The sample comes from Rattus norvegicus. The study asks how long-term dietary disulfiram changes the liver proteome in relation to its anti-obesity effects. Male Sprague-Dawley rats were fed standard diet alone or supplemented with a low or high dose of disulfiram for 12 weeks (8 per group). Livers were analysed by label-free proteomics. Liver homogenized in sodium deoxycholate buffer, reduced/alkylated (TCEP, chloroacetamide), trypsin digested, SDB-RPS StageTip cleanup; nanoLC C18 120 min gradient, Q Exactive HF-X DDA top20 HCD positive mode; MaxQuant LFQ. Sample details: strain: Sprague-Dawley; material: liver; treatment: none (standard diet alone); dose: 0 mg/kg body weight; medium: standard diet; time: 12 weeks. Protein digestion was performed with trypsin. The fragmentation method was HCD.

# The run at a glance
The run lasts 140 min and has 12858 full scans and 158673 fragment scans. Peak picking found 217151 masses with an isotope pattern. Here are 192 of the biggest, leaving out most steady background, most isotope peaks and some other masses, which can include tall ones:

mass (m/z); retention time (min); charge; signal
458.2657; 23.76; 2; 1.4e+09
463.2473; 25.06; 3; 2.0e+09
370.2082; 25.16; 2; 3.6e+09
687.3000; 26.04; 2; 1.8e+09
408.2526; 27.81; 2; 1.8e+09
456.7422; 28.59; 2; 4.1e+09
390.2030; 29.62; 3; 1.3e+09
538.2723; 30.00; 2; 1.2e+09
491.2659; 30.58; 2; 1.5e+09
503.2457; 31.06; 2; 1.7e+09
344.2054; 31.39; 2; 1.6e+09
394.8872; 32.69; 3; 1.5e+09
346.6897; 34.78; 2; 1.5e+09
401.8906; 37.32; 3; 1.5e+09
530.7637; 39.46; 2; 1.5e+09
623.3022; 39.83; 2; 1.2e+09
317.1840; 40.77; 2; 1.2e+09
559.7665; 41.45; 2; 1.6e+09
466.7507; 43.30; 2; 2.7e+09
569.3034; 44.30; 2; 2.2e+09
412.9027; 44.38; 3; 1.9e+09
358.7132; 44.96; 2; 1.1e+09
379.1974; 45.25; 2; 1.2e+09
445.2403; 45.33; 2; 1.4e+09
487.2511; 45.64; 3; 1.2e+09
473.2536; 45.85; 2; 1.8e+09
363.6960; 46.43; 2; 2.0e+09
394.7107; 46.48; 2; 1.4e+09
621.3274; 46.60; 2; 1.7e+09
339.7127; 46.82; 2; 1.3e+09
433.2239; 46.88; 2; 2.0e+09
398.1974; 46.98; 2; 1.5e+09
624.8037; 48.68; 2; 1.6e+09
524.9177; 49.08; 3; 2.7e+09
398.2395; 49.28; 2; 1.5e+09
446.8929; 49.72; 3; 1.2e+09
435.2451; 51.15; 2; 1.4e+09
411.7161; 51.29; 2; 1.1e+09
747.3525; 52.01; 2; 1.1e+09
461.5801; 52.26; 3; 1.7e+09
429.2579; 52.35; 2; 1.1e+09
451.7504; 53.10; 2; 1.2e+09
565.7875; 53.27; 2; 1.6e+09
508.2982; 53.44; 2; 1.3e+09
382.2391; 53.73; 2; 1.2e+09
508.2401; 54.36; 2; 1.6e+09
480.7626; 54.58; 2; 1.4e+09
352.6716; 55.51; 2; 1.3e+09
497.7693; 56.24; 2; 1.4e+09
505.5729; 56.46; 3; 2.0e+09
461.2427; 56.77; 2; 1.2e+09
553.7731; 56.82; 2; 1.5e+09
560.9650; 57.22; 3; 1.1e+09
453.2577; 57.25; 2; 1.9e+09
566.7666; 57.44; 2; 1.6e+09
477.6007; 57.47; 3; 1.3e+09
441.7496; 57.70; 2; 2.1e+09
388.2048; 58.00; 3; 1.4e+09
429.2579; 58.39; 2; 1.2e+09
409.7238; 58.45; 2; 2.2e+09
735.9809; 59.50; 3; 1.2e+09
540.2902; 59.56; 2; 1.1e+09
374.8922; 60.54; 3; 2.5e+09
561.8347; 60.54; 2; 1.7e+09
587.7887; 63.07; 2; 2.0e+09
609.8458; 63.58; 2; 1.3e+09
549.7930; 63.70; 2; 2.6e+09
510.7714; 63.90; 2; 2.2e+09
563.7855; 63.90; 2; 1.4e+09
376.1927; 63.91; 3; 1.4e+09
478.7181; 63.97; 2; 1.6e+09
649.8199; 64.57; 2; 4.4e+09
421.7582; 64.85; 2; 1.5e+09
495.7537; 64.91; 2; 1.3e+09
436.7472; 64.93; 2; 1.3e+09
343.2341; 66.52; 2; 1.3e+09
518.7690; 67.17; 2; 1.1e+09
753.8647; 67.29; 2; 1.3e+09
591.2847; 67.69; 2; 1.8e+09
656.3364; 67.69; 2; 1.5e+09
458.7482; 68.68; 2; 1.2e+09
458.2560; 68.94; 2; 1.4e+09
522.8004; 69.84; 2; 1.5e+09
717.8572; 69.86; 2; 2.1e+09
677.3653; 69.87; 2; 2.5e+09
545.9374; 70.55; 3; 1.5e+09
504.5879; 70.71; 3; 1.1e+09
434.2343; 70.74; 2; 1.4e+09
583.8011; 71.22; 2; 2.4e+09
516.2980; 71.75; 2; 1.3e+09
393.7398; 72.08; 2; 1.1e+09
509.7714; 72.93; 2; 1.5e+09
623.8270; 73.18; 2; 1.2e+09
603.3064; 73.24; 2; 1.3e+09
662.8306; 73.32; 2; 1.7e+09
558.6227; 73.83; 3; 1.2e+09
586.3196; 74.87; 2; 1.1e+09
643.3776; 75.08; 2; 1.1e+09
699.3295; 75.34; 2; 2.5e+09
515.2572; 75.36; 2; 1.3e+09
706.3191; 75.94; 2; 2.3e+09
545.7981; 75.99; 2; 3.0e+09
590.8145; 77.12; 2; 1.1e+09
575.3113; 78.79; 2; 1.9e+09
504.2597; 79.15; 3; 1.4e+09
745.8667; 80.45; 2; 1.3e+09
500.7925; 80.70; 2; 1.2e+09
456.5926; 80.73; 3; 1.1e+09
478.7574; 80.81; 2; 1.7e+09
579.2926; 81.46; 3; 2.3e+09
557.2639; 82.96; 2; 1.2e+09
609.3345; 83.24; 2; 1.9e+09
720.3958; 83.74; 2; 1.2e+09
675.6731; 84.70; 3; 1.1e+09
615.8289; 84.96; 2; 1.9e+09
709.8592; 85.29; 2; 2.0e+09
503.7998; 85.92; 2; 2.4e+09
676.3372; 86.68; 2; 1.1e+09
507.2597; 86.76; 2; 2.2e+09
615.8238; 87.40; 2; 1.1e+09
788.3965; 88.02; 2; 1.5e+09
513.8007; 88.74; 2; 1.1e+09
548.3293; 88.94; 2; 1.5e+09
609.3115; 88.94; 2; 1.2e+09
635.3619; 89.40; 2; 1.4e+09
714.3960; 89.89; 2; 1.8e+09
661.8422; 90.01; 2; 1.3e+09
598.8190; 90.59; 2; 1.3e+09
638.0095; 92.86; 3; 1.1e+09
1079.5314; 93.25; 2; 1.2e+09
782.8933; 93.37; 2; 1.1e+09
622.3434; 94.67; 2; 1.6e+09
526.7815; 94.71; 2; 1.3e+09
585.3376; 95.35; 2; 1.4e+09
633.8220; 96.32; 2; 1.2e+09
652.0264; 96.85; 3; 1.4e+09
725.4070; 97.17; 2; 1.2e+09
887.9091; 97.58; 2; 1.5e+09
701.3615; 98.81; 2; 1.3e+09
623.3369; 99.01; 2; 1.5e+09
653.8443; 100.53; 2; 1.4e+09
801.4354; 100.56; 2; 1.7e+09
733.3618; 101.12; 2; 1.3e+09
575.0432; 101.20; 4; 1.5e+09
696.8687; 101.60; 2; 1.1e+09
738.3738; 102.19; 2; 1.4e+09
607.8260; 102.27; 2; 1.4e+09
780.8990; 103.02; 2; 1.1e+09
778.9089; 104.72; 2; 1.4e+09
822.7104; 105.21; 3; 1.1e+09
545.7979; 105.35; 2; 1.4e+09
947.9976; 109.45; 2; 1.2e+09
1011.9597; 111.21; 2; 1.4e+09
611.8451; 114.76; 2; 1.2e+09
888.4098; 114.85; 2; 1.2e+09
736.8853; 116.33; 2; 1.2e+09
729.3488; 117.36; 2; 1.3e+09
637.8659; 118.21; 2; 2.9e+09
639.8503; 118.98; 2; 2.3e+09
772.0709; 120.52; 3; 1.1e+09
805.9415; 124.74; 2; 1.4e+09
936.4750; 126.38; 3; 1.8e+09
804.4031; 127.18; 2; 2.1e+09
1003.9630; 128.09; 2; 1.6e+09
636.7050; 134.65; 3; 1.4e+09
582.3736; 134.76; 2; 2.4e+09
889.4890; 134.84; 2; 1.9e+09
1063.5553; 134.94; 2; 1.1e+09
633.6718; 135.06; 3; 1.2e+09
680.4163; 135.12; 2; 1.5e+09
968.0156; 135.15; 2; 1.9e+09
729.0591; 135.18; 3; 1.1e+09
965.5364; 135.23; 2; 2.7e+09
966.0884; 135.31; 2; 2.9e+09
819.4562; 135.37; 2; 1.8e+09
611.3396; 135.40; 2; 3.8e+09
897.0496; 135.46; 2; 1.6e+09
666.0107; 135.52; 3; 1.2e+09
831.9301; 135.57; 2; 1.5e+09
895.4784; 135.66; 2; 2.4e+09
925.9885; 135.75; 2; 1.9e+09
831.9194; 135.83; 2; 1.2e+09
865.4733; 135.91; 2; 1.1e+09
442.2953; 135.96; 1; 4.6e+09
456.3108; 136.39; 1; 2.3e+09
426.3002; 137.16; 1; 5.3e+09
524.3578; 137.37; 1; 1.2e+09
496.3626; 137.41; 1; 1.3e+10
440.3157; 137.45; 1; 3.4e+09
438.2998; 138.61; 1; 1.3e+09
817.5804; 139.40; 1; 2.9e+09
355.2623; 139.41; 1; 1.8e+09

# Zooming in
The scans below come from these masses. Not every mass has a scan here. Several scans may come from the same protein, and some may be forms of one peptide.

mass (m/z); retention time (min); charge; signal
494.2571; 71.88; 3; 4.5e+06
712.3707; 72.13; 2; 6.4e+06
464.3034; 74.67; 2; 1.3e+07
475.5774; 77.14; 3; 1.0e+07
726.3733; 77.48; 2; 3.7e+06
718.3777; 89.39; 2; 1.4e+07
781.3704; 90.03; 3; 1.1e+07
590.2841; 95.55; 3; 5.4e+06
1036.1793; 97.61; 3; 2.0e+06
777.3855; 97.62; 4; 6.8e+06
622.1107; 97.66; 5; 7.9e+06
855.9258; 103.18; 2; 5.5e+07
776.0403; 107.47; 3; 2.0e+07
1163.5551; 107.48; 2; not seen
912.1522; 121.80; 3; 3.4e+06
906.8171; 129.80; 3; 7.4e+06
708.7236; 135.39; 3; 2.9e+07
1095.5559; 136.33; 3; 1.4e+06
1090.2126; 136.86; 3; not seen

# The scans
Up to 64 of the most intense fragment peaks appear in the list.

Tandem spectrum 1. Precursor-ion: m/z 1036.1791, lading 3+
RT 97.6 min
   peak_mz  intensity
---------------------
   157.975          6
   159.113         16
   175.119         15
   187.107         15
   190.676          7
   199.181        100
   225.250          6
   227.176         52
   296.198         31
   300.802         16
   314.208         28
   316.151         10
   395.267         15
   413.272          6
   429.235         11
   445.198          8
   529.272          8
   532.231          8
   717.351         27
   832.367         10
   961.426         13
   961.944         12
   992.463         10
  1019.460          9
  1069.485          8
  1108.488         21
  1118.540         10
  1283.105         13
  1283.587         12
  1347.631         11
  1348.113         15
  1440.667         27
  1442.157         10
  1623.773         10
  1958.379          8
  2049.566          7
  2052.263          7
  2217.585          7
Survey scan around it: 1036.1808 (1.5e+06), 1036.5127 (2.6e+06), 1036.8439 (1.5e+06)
Proposed sequence: LISVETDIVVDHYKEEKFEDTSPAGER
P(correct): 0.99
Protein: Heat shock protein 75 kDa, mitochondrial (Trap1, Q5XHZ0)
Explained peaks:
199.181 → a2+
227.176 → b2+
296.198 → b3-H2O+
314.208 → b3+
1440.667 → y25++
717.351 → y7+
1108.488 → y10+
159.113 → SV-CO internal
175.119 → y1+
187.107 → SV internal
395.267 → b4-H2O+
961.426 → y9+
1283.105 → y22++
961.944 → y16++
1347.631 → y23++
429.235 → ISVE internal
832.367 → y8+
316.151 → SVE internal
1118.540 → y19++
1019.460 → y17++
529.272 → y5+
413.272 → b4+

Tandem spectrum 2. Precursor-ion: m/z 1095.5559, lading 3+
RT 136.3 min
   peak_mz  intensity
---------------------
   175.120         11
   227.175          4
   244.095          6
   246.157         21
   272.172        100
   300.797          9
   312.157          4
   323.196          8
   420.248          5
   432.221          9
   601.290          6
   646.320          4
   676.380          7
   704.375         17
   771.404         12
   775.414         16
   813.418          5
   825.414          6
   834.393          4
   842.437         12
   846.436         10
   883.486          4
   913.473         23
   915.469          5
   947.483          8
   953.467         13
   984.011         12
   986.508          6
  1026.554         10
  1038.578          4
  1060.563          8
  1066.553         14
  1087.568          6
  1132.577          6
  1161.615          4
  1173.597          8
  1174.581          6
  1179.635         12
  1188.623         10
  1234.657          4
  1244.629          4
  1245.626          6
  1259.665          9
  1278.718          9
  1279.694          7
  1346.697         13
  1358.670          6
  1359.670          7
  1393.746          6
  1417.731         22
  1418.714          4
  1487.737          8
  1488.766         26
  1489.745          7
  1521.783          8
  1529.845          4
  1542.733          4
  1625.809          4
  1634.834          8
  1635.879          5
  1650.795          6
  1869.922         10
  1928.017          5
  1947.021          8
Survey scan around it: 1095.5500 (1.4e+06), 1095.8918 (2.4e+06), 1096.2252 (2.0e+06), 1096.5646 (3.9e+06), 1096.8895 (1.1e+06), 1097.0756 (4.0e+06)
Proposed sequence: EREPELAQLLVDQIYENAM[Oxidation]IAAGLVDDPR
P(correct): 0.99
Protein: Heat shock protein 75 kDa, mitochondrial (Trap1, Q5XHZ0)
Explained peaks:
272.172 → y2+
913.473 → y9+
1066.553 → b9+
953.467 → b8+
771.404 → y7+
1179.635 → b10+
842.437 → y8+
175.120 → y1+
1026.554 → y10+
1278.718 → b11+
1487.737 → y14+
1173.597 → y11+
1521.783 → b13+
1359.670 → y13+ isotope
601.290 → y5+
1393.746 → b12+
1358.670 → y13+
825.414 → b7+
1245.626 → y12+ isotope
244.095 → DQ internal
1650.795 → y15+
1161.615 → b10-H2O+
1244.629 → y12+
227.175 → LL internal

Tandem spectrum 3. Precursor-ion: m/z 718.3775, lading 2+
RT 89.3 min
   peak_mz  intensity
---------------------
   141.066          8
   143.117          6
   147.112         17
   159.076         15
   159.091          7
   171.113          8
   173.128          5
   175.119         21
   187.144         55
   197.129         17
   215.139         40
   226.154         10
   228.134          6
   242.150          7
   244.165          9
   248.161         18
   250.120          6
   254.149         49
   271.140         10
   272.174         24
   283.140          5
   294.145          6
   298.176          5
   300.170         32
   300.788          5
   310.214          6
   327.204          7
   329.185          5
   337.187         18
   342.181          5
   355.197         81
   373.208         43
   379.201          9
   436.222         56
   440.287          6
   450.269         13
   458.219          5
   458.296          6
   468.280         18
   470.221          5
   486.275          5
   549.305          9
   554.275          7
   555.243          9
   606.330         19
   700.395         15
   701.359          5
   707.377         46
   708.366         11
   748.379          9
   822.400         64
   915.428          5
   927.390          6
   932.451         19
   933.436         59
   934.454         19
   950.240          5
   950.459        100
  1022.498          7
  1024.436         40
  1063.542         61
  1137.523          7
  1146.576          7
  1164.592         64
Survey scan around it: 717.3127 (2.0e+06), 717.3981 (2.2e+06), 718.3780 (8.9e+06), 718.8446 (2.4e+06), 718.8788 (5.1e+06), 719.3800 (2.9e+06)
Proposed sequence: GTITIQDTGIGMTK
P(correct): 0.99
Protein: Heat shock protein 75 kDa, mitochondrial (Trap1, Q5XHZ0)
Explained peaks:
950.459 → y9+
355.197 → b4-H2O+
822.400 → y8+
1164.592 → y11+
1063.542 → y10+
933.436 → y9-NH3+
436.222 → y4+
187.144 → TI-CO internal
254.149 → b3-H2O+
707.377 → y7+
373.208 → b4+
215.139 → TI internal
606.330 → y6+
932.451 → y9-H2O+
468.280 → b5-H2O+
248.161 → y2+
147.112 → y1+
197.129 → TI-H2O internal
159.076 → b2+
244.165 → a3+
549.305 → y5+
379.201 → y3+
171.113 → GI internal
141.066 → b2-H2O+
242.150 → IQ internal
1146.576 → y11-H2O+
143.117 → GI-CO internal
228.134 → GIG internal

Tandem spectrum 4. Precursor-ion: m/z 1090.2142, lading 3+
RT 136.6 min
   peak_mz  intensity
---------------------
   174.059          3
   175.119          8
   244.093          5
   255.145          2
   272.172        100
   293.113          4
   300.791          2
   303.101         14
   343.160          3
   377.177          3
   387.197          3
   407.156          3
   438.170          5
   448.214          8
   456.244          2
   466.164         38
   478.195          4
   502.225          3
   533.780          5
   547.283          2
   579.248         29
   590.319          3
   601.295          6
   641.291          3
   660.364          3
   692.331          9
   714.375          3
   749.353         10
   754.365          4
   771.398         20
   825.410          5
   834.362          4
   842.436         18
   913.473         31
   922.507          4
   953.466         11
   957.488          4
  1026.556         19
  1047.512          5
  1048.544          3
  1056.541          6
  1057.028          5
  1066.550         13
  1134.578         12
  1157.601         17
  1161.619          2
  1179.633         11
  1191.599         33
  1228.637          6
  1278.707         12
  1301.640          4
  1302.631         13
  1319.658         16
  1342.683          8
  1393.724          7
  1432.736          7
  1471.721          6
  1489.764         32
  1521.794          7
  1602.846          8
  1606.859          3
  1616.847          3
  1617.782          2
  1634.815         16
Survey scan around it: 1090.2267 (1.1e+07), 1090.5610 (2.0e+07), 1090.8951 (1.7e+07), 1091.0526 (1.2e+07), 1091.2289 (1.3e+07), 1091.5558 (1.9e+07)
Relative to scan 2, this peptide measures about 16.03 Da lighter. Recurring here: that scan's b13+, y1+, y2+, y5+, y7+, y8+, y9+ and y10+. Moved by the same mass: scan 2's y14+ to 1471.721.
Proposed sequence: EREPELAQLLVDQIYENAMIAAGLVDDPR
P(correct): 0.90
Protein: Heat shock protein 75 kDa, mitochondrial (Trap1, Q5XHZ0)
Explained peaks:
272.172 → y2+
913.473 → y9+
771.398 → y7+
1026.556 → y10+
842.436 → y8+
1157.601 → y11+
1066.550 → b9+
1278.707 → b11+
1179.633 → b10+
953.466 → b8+
175.119 → y1+
1342.683 → y13+
1521.794 → b13+
1393.724 → b12+
1432.736 → b26-H2O++
1228.637 → y12+
1056.541 → b18++
1471.721 → y14+
601.295 → y5+
825.410 → b7+
244.093 → DQ internal
533.780 → b9++
754.365 → b6+
293.113 → YE internal
478.195 → YENA internal
387.197 → y3+
1048.544 → b9-H2O+
502.225 → y4+
407.156 → YEN internal
343.160 → VDQ internal
590.319 → b10++
714.375 → y6+
641.291 → b5+
1616.847 → b14-H2O+
456.244 → LVDQ internal
255.145 → y2-NH3+
1161.619 → b10-H2O+

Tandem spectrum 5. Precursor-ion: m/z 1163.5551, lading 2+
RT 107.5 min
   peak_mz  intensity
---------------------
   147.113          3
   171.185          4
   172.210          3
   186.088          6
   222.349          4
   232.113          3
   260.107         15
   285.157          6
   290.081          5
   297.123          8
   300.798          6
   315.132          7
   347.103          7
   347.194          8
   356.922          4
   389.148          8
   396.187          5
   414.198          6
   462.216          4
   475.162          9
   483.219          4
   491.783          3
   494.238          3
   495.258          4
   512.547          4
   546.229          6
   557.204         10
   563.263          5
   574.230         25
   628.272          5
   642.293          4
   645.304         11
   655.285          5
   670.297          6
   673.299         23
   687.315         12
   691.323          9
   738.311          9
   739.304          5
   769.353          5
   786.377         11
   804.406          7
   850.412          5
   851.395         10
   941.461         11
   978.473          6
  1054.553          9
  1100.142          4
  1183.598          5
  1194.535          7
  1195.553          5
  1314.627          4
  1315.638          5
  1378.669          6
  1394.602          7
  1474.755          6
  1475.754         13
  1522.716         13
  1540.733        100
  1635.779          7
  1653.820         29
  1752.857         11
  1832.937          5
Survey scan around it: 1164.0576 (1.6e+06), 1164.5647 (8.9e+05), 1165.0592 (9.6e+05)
Proposed sequence: VC[Carbamidomethyl]EGQVLPEMEIHLQTDAEK
P(correct): 0.99
Protein: Heat shock protein 75 kDa, mitochondrial (Trap1, Q5XHZ0)
Explained peaks:
1540.733 → y13+
1653.820 → y14+
574.230 → b5+
673.299 → b6+
260.107 → b2+
1522.716 → b13+
1752.857 → y15+
645.304 → a6+
941.461 → y8+
786.377 → b7+
557.204 → b5-NH3+
691.323 → y6+
475.162 → C[Carbamidomethyl]EGQ internal
1054.553 → y9+
389.148 → b3+
347.194 → y3+
347.103 → C[Carbamidomethyl]EG internal
1635.779 → b14+
315.132 → EGQ internal
804.406 → y7+
186.088 → GQ internal
546.229 → a5+
414.198 → EGQV internal
285.157 → GQV internal
769.353 → b7-NH3+
655.285 → b6-H2O+
1315.638 → y11+ isotope
563.263 → y5+
1183.598 → y10+
290.081 → C[Carbamidomethyl]E internal
1314.627 → y11+
462.216 → y4+
232.113 → a2+
147.113 → y1+

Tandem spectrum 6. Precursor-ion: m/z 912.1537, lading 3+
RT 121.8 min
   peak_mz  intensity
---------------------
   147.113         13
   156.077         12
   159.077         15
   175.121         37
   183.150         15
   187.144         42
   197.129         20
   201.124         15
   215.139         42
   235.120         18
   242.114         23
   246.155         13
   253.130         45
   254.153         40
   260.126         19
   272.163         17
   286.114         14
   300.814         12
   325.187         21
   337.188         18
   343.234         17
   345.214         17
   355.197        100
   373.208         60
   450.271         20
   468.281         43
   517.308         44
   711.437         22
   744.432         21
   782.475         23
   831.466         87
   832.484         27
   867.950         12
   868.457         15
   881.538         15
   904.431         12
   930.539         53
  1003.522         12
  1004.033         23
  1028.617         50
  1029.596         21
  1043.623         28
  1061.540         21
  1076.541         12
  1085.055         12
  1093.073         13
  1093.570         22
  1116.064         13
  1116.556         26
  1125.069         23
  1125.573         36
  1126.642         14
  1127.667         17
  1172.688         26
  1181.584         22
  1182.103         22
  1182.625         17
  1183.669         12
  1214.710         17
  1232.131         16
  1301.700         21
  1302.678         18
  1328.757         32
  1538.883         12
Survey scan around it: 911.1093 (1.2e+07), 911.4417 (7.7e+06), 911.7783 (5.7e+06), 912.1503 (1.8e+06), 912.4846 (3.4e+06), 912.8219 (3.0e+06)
Proposed sequence: GTITIQDTGIGM[Oxidation]TKEELVSNLGTIAR
P(correct): 0.90
Protein: Heat shock protein 75 kDa, mitochondrial (Trap1, Q5XHZ0)
Explained peaks:
355.197 → b4-H2O+
831.466 → y8+
373.208 → b4+
930.539 → y9+
517.308 → y5+
468.281 → b5-H2O+
187.144 → TI-CO internal
215.139 → TI internal
254.153 → b3-H2O+
175.121 → y1+
1125.573 → y21++ isotope
1043.623 → y10+
1116.556 → y21-NH3++
1125.069 → y21++
1093.570 → y21-CH4SO++ isotope
1301.700 → y12+
744.432 → y7+
197.129 → TI-H2O internal
272.163 → b3+
345.214 → a4+
1232.131 → y23++
159.077 → b2+
868.457 → y16++ isotope
1093.073 → y21-CH4SO++
246.155 → y2+
1116.064 → y21-H2O++
1003.522 → y19++
867.950 → y16++
Probably co-isolated: NGNPINSVFVAPAVTPVK (2+), giving y1+ 147.113, b3+ 286.114, y3+ 343.234, y7+ 711.437, y8+ 782.475, y9+ 881.538, y10+ 1028.617, y12+ 1214.710, y13+ 1328.757, y15+ 1538.883

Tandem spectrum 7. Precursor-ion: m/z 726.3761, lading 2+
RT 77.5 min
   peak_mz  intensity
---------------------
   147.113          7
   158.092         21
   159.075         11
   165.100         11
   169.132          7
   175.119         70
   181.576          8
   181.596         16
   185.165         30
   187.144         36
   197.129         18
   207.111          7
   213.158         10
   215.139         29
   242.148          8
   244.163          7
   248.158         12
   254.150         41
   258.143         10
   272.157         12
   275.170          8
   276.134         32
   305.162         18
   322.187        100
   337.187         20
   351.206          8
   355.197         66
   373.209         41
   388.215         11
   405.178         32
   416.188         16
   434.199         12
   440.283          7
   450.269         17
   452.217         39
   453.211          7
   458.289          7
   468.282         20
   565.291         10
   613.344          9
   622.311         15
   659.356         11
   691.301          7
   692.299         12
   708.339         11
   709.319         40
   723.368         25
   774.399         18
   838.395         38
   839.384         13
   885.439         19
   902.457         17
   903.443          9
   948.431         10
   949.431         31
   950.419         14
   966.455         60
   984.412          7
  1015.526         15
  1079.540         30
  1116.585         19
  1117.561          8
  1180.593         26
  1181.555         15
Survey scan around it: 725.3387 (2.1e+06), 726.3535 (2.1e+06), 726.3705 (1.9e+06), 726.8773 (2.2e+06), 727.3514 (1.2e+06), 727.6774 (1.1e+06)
Compared with scan 3, the neutral mass is about 16.00 Da heavier. Shared peaks include that scan's b2+, b4+, y1+ and y2+. Moved by the same mass: that scan's y4+ to 452.217, y5+ to 565.291, y7+ to 723.368, y8+ to 838.395, y9+ to 966.455.
Proposed sequence: GTITIQDTGIGM[Oxidation]TK
P(correct): 0.99
Protein: Heat shock protein 75 kDa, mitochondrial (Trap1, Q5XHZ0)
Explained peaks:
355.197 → b4-H2O+
966.455 → y9+
254.150 → b3-H2O+
373.209 → b4+
452.217 → y4+
838.395 → y8+
949.431 → y9-NH3+
1079.540 → y10+
1180.593 → y11+
723.368 → y7+
468.282 → b5-H2O+
1116.585 → y11-CH4SO+
774.399 → y8-CH4SO+
902.457 → y9-CH4SO+
622.311 → y6+
248.158 → y2+
434.199 → y4-H2O+
272.157 → b3+
159.075 → b2+
388.215 → y4-CH4SO+
948.431 → y9-H2O+
565.291 → y5+
147.113 → y1+
244.163 → a3+

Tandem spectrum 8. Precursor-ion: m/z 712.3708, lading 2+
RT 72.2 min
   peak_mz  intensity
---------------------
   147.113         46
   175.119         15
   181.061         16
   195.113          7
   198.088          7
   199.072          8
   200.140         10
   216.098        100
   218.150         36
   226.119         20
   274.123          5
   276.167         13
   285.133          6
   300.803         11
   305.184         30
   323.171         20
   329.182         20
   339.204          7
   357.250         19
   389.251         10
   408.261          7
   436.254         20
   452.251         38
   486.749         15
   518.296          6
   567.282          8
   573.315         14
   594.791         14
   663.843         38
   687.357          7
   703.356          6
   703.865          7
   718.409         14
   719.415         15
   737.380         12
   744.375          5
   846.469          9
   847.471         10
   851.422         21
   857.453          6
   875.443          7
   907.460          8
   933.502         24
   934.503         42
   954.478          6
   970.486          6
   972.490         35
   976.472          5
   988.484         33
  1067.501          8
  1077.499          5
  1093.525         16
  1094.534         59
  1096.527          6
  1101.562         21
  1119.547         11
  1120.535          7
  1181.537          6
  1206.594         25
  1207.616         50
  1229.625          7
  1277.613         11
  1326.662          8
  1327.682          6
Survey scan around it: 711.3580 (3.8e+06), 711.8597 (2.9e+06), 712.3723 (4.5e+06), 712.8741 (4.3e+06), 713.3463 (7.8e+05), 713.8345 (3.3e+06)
Proposed sequence: PPQLHNGLDFSAK
P(correct): 0.99
Protein: Phosphoenolpyruvate carboxykinase, cytosolic [GTP] (Pck1, P07379)
Explained peaks:
147.113 → y1+
452.251 → y4+
663.843 → y12++
218.150 → y2+
972.490 → b9+
988.484 → y9+
305.184 → y3+
1206.594 → b11+
1101.562 → y10+
851.422 → y8+
323.171 → b3+
226.119 → PQ internal
436.254 → b4+
486.749 → b9++
573.315 → b5+
594.791 → b11-H2O++
737.380 → y7+
1119.547 → b10+
1277.613 → b12+
200.140 → y2-H2O+
567.282 → y5+
1326.662 → y12+
339.204 → PQL internal
408.261 → a4+
1229.625 → y11+
687.357 → b6+
195.113 → b2+
703.865 → precursor-NH3++
970.486 → y9-H2O+
703.356 → precursor-H2O++
954.478 → b9-H2O+
857.453 → b8+
744.375 → b7+
Probably co-isolated: SQLC[Carbamidomethyl]SQSLEITR (2+), giving y1+ 175.119, b2+ 216.098, y2+ 276.167, b3+ 329.182, y3+ 389.251, y4+ 518.296, y6+ 718.409, y7+ 846.469, y8+ 933.502, y9+ 1093.525

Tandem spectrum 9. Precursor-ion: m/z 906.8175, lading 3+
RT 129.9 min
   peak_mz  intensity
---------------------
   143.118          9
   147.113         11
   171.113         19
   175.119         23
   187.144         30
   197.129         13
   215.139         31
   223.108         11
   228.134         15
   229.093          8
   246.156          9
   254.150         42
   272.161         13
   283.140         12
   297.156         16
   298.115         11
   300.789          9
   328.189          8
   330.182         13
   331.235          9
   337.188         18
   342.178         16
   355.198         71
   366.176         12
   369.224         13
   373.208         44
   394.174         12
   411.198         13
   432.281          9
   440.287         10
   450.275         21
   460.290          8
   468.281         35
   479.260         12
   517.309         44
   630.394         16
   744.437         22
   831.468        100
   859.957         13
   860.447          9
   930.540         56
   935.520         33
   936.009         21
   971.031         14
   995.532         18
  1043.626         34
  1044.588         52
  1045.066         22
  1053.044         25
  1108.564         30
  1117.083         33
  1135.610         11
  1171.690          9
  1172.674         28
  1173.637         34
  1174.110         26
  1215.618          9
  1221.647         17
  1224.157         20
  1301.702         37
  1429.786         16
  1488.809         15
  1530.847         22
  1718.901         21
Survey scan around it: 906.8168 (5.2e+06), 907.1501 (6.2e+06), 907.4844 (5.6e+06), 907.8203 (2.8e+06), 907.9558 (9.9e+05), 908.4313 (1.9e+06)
Against scan 6, this peptide measures about 16.01 Da lighter. Recurring here: that scan's y1+, y2+, y5+, y7+, y8+, y9+, y10+ and y12+. Shifted by that mass, divided by the ion's charge: scan 6's y16++ to 859.957, y19++ to 995.532, y21++ to 1117.083.
Proposed sequence: GTITIQDTGIGMTKEELVSNLGTIAR
P(correct): 0.99
Protein: Heat shock protein 75 kDa, mitochondrial (Trap1, Q5XHZ0)
Explained peaks:
831.468 → y8+
355.198 → b4-H2O+
930.540 → y9+
517.309 → y5+
373.208 → b4+
254.150 → b3-H2O+
1301.702 → y12+
468.281 → b5-H2O+
1173.637 → y22++
1043.626 → y10+
1117.083 → y21++
215.139 → TI internal
1108.564 → y21-NH3++
187.144 → TI-CO internal
1172.674 → y11+
1053.044 → y20++
175.119 → y1+
744.437 → y7+
1530.847 → y14+
936.009 → y18-H2O++
1718.901 → y16+
1224.157 → y23++
171.113 → GI internal
995.532 → y19++
630.394 → y6+
1429.786 → y13+
228.134 → NL internal
272.161 → b3+
197.129 → TI-H2O internal
859.957 → y16++
246.156 → y2+
1215.618 → y23-NH3++
143.118 → GI-CO internal
460.290 → y4+

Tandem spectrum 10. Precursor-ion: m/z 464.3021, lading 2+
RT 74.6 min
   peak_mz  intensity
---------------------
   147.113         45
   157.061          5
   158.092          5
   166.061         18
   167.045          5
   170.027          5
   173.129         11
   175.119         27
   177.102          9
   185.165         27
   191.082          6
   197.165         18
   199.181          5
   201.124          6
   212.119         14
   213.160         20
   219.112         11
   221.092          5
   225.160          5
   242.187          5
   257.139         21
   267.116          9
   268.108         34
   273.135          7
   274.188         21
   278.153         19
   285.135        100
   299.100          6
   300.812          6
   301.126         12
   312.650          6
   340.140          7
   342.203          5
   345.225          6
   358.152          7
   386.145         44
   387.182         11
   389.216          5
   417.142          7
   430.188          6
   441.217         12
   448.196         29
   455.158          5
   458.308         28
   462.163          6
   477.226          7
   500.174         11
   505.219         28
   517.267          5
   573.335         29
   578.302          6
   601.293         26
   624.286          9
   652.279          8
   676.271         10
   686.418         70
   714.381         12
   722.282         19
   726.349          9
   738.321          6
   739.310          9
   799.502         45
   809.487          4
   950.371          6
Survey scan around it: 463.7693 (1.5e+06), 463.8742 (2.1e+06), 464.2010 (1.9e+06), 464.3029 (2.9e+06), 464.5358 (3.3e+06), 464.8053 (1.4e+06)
Proposed sequence: KLLDIVAR
P(correct): 0.99
Protein: Heat shock protein 75 kDa, mitochondrial (Trap1, Q5XHZ0)
Explained peaks:
686.418 → y6+
799.502 → y7+
573.335 → y5+
458.308 → y4+
175.119 → y1+
345.225 → y3+
242.187 → b2+
342.203 → LLD internal
158.092 → y1-NH3+
225.160 → b2-NH3+

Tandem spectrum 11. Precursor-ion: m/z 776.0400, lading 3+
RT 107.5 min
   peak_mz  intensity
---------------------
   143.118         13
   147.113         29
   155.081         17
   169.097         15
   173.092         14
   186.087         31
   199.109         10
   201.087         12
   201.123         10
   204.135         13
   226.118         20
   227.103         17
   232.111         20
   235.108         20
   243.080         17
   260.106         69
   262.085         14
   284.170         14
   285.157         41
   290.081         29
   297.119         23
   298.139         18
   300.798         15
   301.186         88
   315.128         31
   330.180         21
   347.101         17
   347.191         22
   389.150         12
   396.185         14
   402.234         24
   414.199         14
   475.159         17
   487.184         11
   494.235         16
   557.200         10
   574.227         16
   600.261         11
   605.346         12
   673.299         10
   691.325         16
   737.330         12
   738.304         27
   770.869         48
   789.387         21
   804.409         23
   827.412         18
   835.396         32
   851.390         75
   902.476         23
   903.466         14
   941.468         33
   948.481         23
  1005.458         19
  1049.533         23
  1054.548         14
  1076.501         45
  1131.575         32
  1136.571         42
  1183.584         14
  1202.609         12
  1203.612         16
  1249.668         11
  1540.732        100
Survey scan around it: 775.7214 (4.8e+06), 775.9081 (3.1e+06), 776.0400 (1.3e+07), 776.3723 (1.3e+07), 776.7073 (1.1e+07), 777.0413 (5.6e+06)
Same neutral mass as scan 5, in a different charge state and at about the same time. The peaks in common include that scan's y1+, y3+, y6+, y7+, y8+, y9+, y10+ and y13+.
Proposed sequence: VC[Carbamidomethyl]EGQVLPEMEIHLQTDAEK
P(correct): 0.99
Protein: Heat shock protein 75 kDa, mitochondrial (Trap1, Q5XHZ0)
Explained peaks:
1540.732 → y13+
260.106 → b2+
770.869 → y13++
285.157 → GQV internal
941.468 → y8+
315.128 → EGQ internal
147.113 → y1+
804.409 → y7+
297.119 → EGQ-H2O internal
347.191 → y3+
232.111 → a2+
827.412 → y14++
347.101 → C[Carbamidomethyl]EG internal
475.159 → C[Carbamidomethyl]EGQ internal
574.227 → b5+
691.325 → y6+
1183.584 → y10+
1054.548 → y9+
414.199 → EGQV internal
389.150 → b3+
737.330 → PEMEIH internal
487.184 → PEME internal
557.200 → b5-NH3+
673.299 → b6+
Probably co-isolated: FSIATQIC[Carbamidomethyl]NITPGK (2+), giving y2+ 204.135, b2+ 235.108, y3+ 301.186, y4+ 402.234, y7+ 789.387, y8+ 902.476, y10+ 1131.575

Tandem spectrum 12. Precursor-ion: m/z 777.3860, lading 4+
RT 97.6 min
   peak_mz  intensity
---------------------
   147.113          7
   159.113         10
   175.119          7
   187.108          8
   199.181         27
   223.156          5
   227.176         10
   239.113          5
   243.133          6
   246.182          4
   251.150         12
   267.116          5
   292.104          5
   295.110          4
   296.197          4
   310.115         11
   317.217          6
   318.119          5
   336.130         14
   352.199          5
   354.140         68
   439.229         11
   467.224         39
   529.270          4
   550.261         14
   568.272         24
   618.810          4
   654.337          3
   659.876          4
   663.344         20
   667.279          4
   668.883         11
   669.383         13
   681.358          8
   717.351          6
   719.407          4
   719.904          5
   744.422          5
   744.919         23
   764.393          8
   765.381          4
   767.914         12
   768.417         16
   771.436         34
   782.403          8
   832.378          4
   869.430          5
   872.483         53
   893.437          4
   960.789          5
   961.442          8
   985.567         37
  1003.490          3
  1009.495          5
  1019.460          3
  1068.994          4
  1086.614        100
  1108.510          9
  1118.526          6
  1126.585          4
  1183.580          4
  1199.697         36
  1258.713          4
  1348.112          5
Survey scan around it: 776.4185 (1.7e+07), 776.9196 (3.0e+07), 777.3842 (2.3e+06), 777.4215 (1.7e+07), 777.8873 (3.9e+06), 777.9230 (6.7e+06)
The same neutral mass as scan 1, in a different charge state and at about the same time. Shared peaks include scan 1's b2+, y1+, y5+, y7+, y8+, y17++ and y19++.
Proposed sequence: LISVETDIVVDHYKEEKFEDTSPAGER
P(correct): 0.90
Protein: Heat shock protein 75 kDa, mitochondrial (Trap1, Q5XHZ0)
Explained peaks:
199.181 → a2+
227.176 → b2+
175.119 → y1+
717.351 → y7+
1118.526 → y19++
960.789 → y25+++
832.378 → y8+
296.197 → b3-H2O+
529.270 → y5+
1068.994 → y18++
1019.460 → y17++

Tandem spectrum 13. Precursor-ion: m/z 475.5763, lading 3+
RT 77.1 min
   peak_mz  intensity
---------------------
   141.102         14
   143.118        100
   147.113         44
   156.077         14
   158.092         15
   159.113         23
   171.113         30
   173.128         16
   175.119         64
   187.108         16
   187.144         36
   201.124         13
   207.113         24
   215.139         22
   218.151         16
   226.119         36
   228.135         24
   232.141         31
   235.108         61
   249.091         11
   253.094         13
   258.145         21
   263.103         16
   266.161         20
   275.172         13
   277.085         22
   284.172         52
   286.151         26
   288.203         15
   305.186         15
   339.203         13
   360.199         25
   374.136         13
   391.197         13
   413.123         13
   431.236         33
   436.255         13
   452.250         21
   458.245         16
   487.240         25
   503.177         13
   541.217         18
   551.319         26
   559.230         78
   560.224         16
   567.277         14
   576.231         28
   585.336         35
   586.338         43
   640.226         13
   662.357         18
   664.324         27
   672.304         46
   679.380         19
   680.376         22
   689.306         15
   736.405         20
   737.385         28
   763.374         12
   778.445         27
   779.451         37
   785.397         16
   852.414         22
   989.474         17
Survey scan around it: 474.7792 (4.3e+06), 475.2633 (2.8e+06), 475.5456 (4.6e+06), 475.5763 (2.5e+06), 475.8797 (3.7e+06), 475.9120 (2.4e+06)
Relative to scan 8, this peptide measures about 0.98 Da heavier. The peaks in common include scan 8's b4+, y1+, y2+, y3+, y4+, y5+ and y7+. Moved by the same mass, divided by the ion's charge: scan 8's b9++ to 487.240, y8+ to 852.414, y9+ to 989.474, y12++ to 664.324.
Proposed sequence: PPQLHN[Deamidated]GLDFSAK
P(correct): 0.99
Protein: Phosphoenolpyruvate carboxykinase, cytosolic [GTP] (Pck1, P07379)
Explained peaks:
147.113 → y1+
737.385 → y7+
664.324 → y12++
487.240 → b9++
852.414 → y8+
452.250 → y4+
662.357 → y6-H2O+
989.474 → y9+
218.151 → y2+
305.186 → y3+
567.277 → y5+
436.255 → b4+
201.124 → y2-NH3+

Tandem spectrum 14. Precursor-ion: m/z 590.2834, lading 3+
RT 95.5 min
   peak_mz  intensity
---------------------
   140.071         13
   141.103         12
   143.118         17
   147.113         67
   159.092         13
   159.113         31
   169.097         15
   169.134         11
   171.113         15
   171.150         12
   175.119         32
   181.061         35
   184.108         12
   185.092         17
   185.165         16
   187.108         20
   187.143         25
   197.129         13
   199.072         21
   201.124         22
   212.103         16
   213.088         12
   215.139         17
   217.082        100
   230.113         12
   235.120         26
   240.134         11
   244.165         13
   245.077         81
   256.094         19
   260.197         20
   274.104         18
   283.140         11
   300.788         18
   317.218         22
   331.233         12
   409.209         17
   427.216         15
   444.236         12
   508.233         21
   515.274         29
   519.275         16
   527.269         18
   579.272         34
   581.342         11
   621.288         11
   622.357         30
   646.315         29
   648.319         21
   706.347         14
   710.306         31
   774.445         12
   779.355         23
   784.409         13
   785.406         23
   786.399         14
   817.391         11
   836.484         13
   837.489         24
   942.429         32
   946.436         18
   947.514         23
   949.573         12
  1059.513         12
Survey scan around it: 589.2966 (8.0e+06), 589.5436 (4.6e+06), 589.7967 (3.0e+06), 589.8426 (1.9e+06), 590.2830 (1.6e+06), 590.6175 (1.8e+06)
Proposed sequence: LSEKETEELMAWM[Oxidation]R
P(correct): 0.90
Protein: Heat shock protein 75 kDa, mitochondrial (Trap1, Q5XHZ0)
Explained peaks:
579.272 → y4+
175.119 → y1+
710.306 → y5+
515.274 → y4-CH4SO+
646.315 → y5-CH4SO+
201.124 → b2+
508.233 → y3+
946.436 → b8+
159.092 → imm(W)
1059.513 → b9+
444.236 → y3-CH4SO+
817.391 → b7+
Probably co-isolated: QTLTIYQALK (2+), giving y1+ 147.113, b2+ 230.113, y2+ 260.197, y3+ 331.233, y5+ 622.357, y7+ 836.484, y8+ 949.573

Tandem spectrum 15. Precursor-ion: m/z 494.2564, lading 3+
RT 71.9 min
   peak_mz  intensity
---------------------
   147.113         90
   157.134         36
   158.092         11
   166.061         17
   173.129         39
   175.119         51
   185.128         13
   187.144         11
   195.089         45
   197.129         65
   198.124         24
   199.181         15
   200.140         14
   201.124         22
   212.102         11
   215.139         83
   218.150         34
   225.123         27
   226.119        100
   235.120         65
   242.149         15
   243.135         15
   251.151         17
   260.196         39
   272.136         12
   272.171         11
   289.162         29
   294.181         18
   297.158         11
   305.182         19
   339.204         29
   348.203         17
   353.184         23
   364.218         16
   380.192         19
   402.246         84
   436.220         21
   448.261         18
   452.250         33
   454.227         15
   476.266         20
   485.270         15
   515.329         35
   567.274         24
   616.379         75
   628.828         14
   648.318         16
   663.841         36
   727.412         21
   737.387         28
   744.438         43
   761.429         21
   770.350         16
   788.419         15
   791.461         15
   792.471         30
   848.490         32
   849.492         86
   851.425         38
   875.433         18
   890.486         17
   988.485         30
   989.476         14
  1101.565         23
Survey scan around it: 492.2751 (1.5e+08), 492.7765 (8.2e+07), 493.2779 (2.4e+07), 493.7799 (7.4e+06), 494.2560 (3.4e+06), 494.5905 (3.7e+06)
Compared with scan 8, the neutral mass is about 57.02 Da heavier. The peaks in common include that scan's y3+, y4+, y5+, y7+, y8+, y9+, y10+ and y12++. Moved by the same mass: scan 8's b3+ to 380.192.
Proposed sequence: [Carbamidomethyl]-PPQLHNGLDFSAK
P(correct): 0.90
Protein: Phosphoenolpyruvate carboxykinase, cytosolic [GTP] (Pck1, P07379)
Explained peaks:
147.113 → y1+
851.425 → y8+
663.841 → y12++
218.150 → y2+
452.250 → y4+
988.485 → y9+
339.204 → PQL internal
737.387 → y7+
567.274 → y5+
1101.565 → y10+
201.124 → y2-NH3+
305.182 → y3+
380.192 → b3+
200.140 → y2-H2O+

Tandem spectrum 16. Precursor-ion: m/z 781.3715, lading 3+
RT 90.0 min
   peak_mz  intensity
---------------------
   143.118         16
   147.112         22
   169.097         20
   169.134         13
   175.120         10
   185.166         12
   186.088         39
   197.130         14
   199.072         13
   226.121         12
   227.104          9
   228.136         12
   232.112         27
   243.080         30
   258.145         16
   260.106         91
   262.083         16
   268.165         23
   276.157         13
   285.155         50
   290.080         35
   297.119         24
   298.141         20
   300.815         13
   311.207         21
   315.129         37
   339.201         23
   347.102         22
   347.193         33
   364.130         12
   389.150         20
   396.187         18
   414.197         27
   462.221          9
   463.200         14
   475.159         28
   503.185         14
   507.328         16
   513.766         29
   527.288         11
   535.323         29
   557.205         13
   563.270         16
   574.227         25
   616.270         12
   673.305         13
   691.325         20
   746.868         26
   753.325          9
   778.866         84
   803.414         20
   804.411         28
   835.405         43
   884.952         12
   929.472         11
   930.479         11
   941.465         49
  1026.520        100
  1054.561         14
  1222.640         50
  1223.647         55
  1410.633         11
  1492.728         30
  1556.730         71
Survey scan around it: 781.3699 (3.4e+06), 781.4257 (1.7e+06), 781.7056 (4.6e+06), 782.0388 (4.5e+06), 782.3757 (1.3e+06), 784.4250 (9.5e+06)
Against scan 11, the neutral mass is about 15.99 Da heavier. The peaks in common include scan 11's b5+, b6+, y1+, y3+, y6+, y7+, y8+ and y9+. Moved by the same mass, divided by the ion's charge: scan 11's y13+ to 1556.730, y13++ to 778.866, y14++ to 835.405.
Proposed sequence: VC[Carbamidomethyl]EGQVLPEM[Oxidation]EIHLQTDAEK
P(correct): 0.99
Protein: Heat shock protein 75 kDa, mitochondrial (Trap1, Q5XHZ0)
Explained peaks:
260.106 → b2+
778.866 → y13++
1556.730 → y13+
285.155 → GQV internal
941.465 → y8+
835.405 → y14++
315.129 → EGQ internal
347.193 → y3+
1492.728 → y13-CH4SO+
475.159 → C[Carbamidomethyl]EGQ internal
804.411 → y7+
414.197 → EGQV internal
232.112 → a2+
746.868 → y13-CH4SO++
574.227 → b5+
297.119 → EGQ-H2O internal
347.102 → C[Carbamidomethyl]EG internal
147.112 → y1+
803.414 → y14-CH4SO++
691.325 → y6+
389.150 → b3+
563.270 → y5+
258.145 → y2-H2O+
503.185 → PEM[Oxidation]E internal
1054.561 → y9+
673.305 → b6+
557.205 → b5-NH3+
276.157 → y2+
616.270 → PEM[Oxidation]EI internal
884.952 → y15++
753.325 → PEM[Oxidation]EIH internal
462.221 → y4+

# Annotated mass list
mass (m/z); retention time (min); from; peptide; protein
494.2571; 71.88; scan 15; [Carbamidomethyl]-PPQLHNGLDFSAK; Pck1
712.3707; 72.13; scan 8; PPQLHNGLDFSAK; Pck1
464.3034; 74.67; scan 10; KLLDIVAR; Trap1
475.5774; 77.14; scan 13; PPQLHN[Deamidated]GLDFSAK; Pck1
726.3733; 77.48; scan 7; GTITIQDTGIGM[Oxidation]TK; Trap1
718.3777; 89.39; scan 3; GTITIQDTGIGMTK; Trap1
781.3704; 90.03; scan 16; VC[Carbamidomethyl]EGQVLPEM[Oxidation]EIHLQTDAEK; Trap1
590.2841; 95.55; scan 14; LSEKETEELMAWM[Oxidation]R; Trap1
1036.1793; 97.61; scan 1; LISVETDIVVDHYKEEKFEDTSPAGER; Trap1
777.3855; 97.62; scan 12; LISVETDIVVDHYKEEKFEDTSPAGER; Trap1
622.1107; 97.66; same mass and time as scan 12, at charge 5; LISVETDIVVDHYKEEKFEDTSPAGER; Trap1
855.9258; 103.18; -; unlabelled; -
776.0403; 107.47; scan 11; VC[Carbamidomethyl]EGQVLPEMEIHLQTDAEK; Trap1
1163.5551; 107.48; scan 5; VC[Carbamidomethyl]EGQVLPEMEIHLQTDAEK; Trap1
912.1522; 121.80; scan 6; GTITIQDTGIGM[Oxidation]TKEELVSNLGTIAR; Trap1
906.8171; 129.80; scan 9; GTITIQDTGIGMTKEELVSNLGTIAR; Trap1
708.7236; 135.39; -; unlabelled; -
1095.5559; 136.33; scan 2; EREPELAQLLVDQIYENAM[Oxidation]IAAGLVDDPR; Trap1
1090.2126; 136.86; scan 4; EREPELAQLLVDQIYENAMIAAGLVDDPR; Trap1

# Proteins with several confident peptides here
- Scans 1, 2, 3, 4, 5, 6, 7, 9, 10, 11, 12, 14 and 16: 7 peptides of Heat shock protein 75 kDa, mitochondrial (Trap1, Q5XHZ0). These scans cover residues 98-105, 134-179, 549-589 and 661-689 of its 706 residues.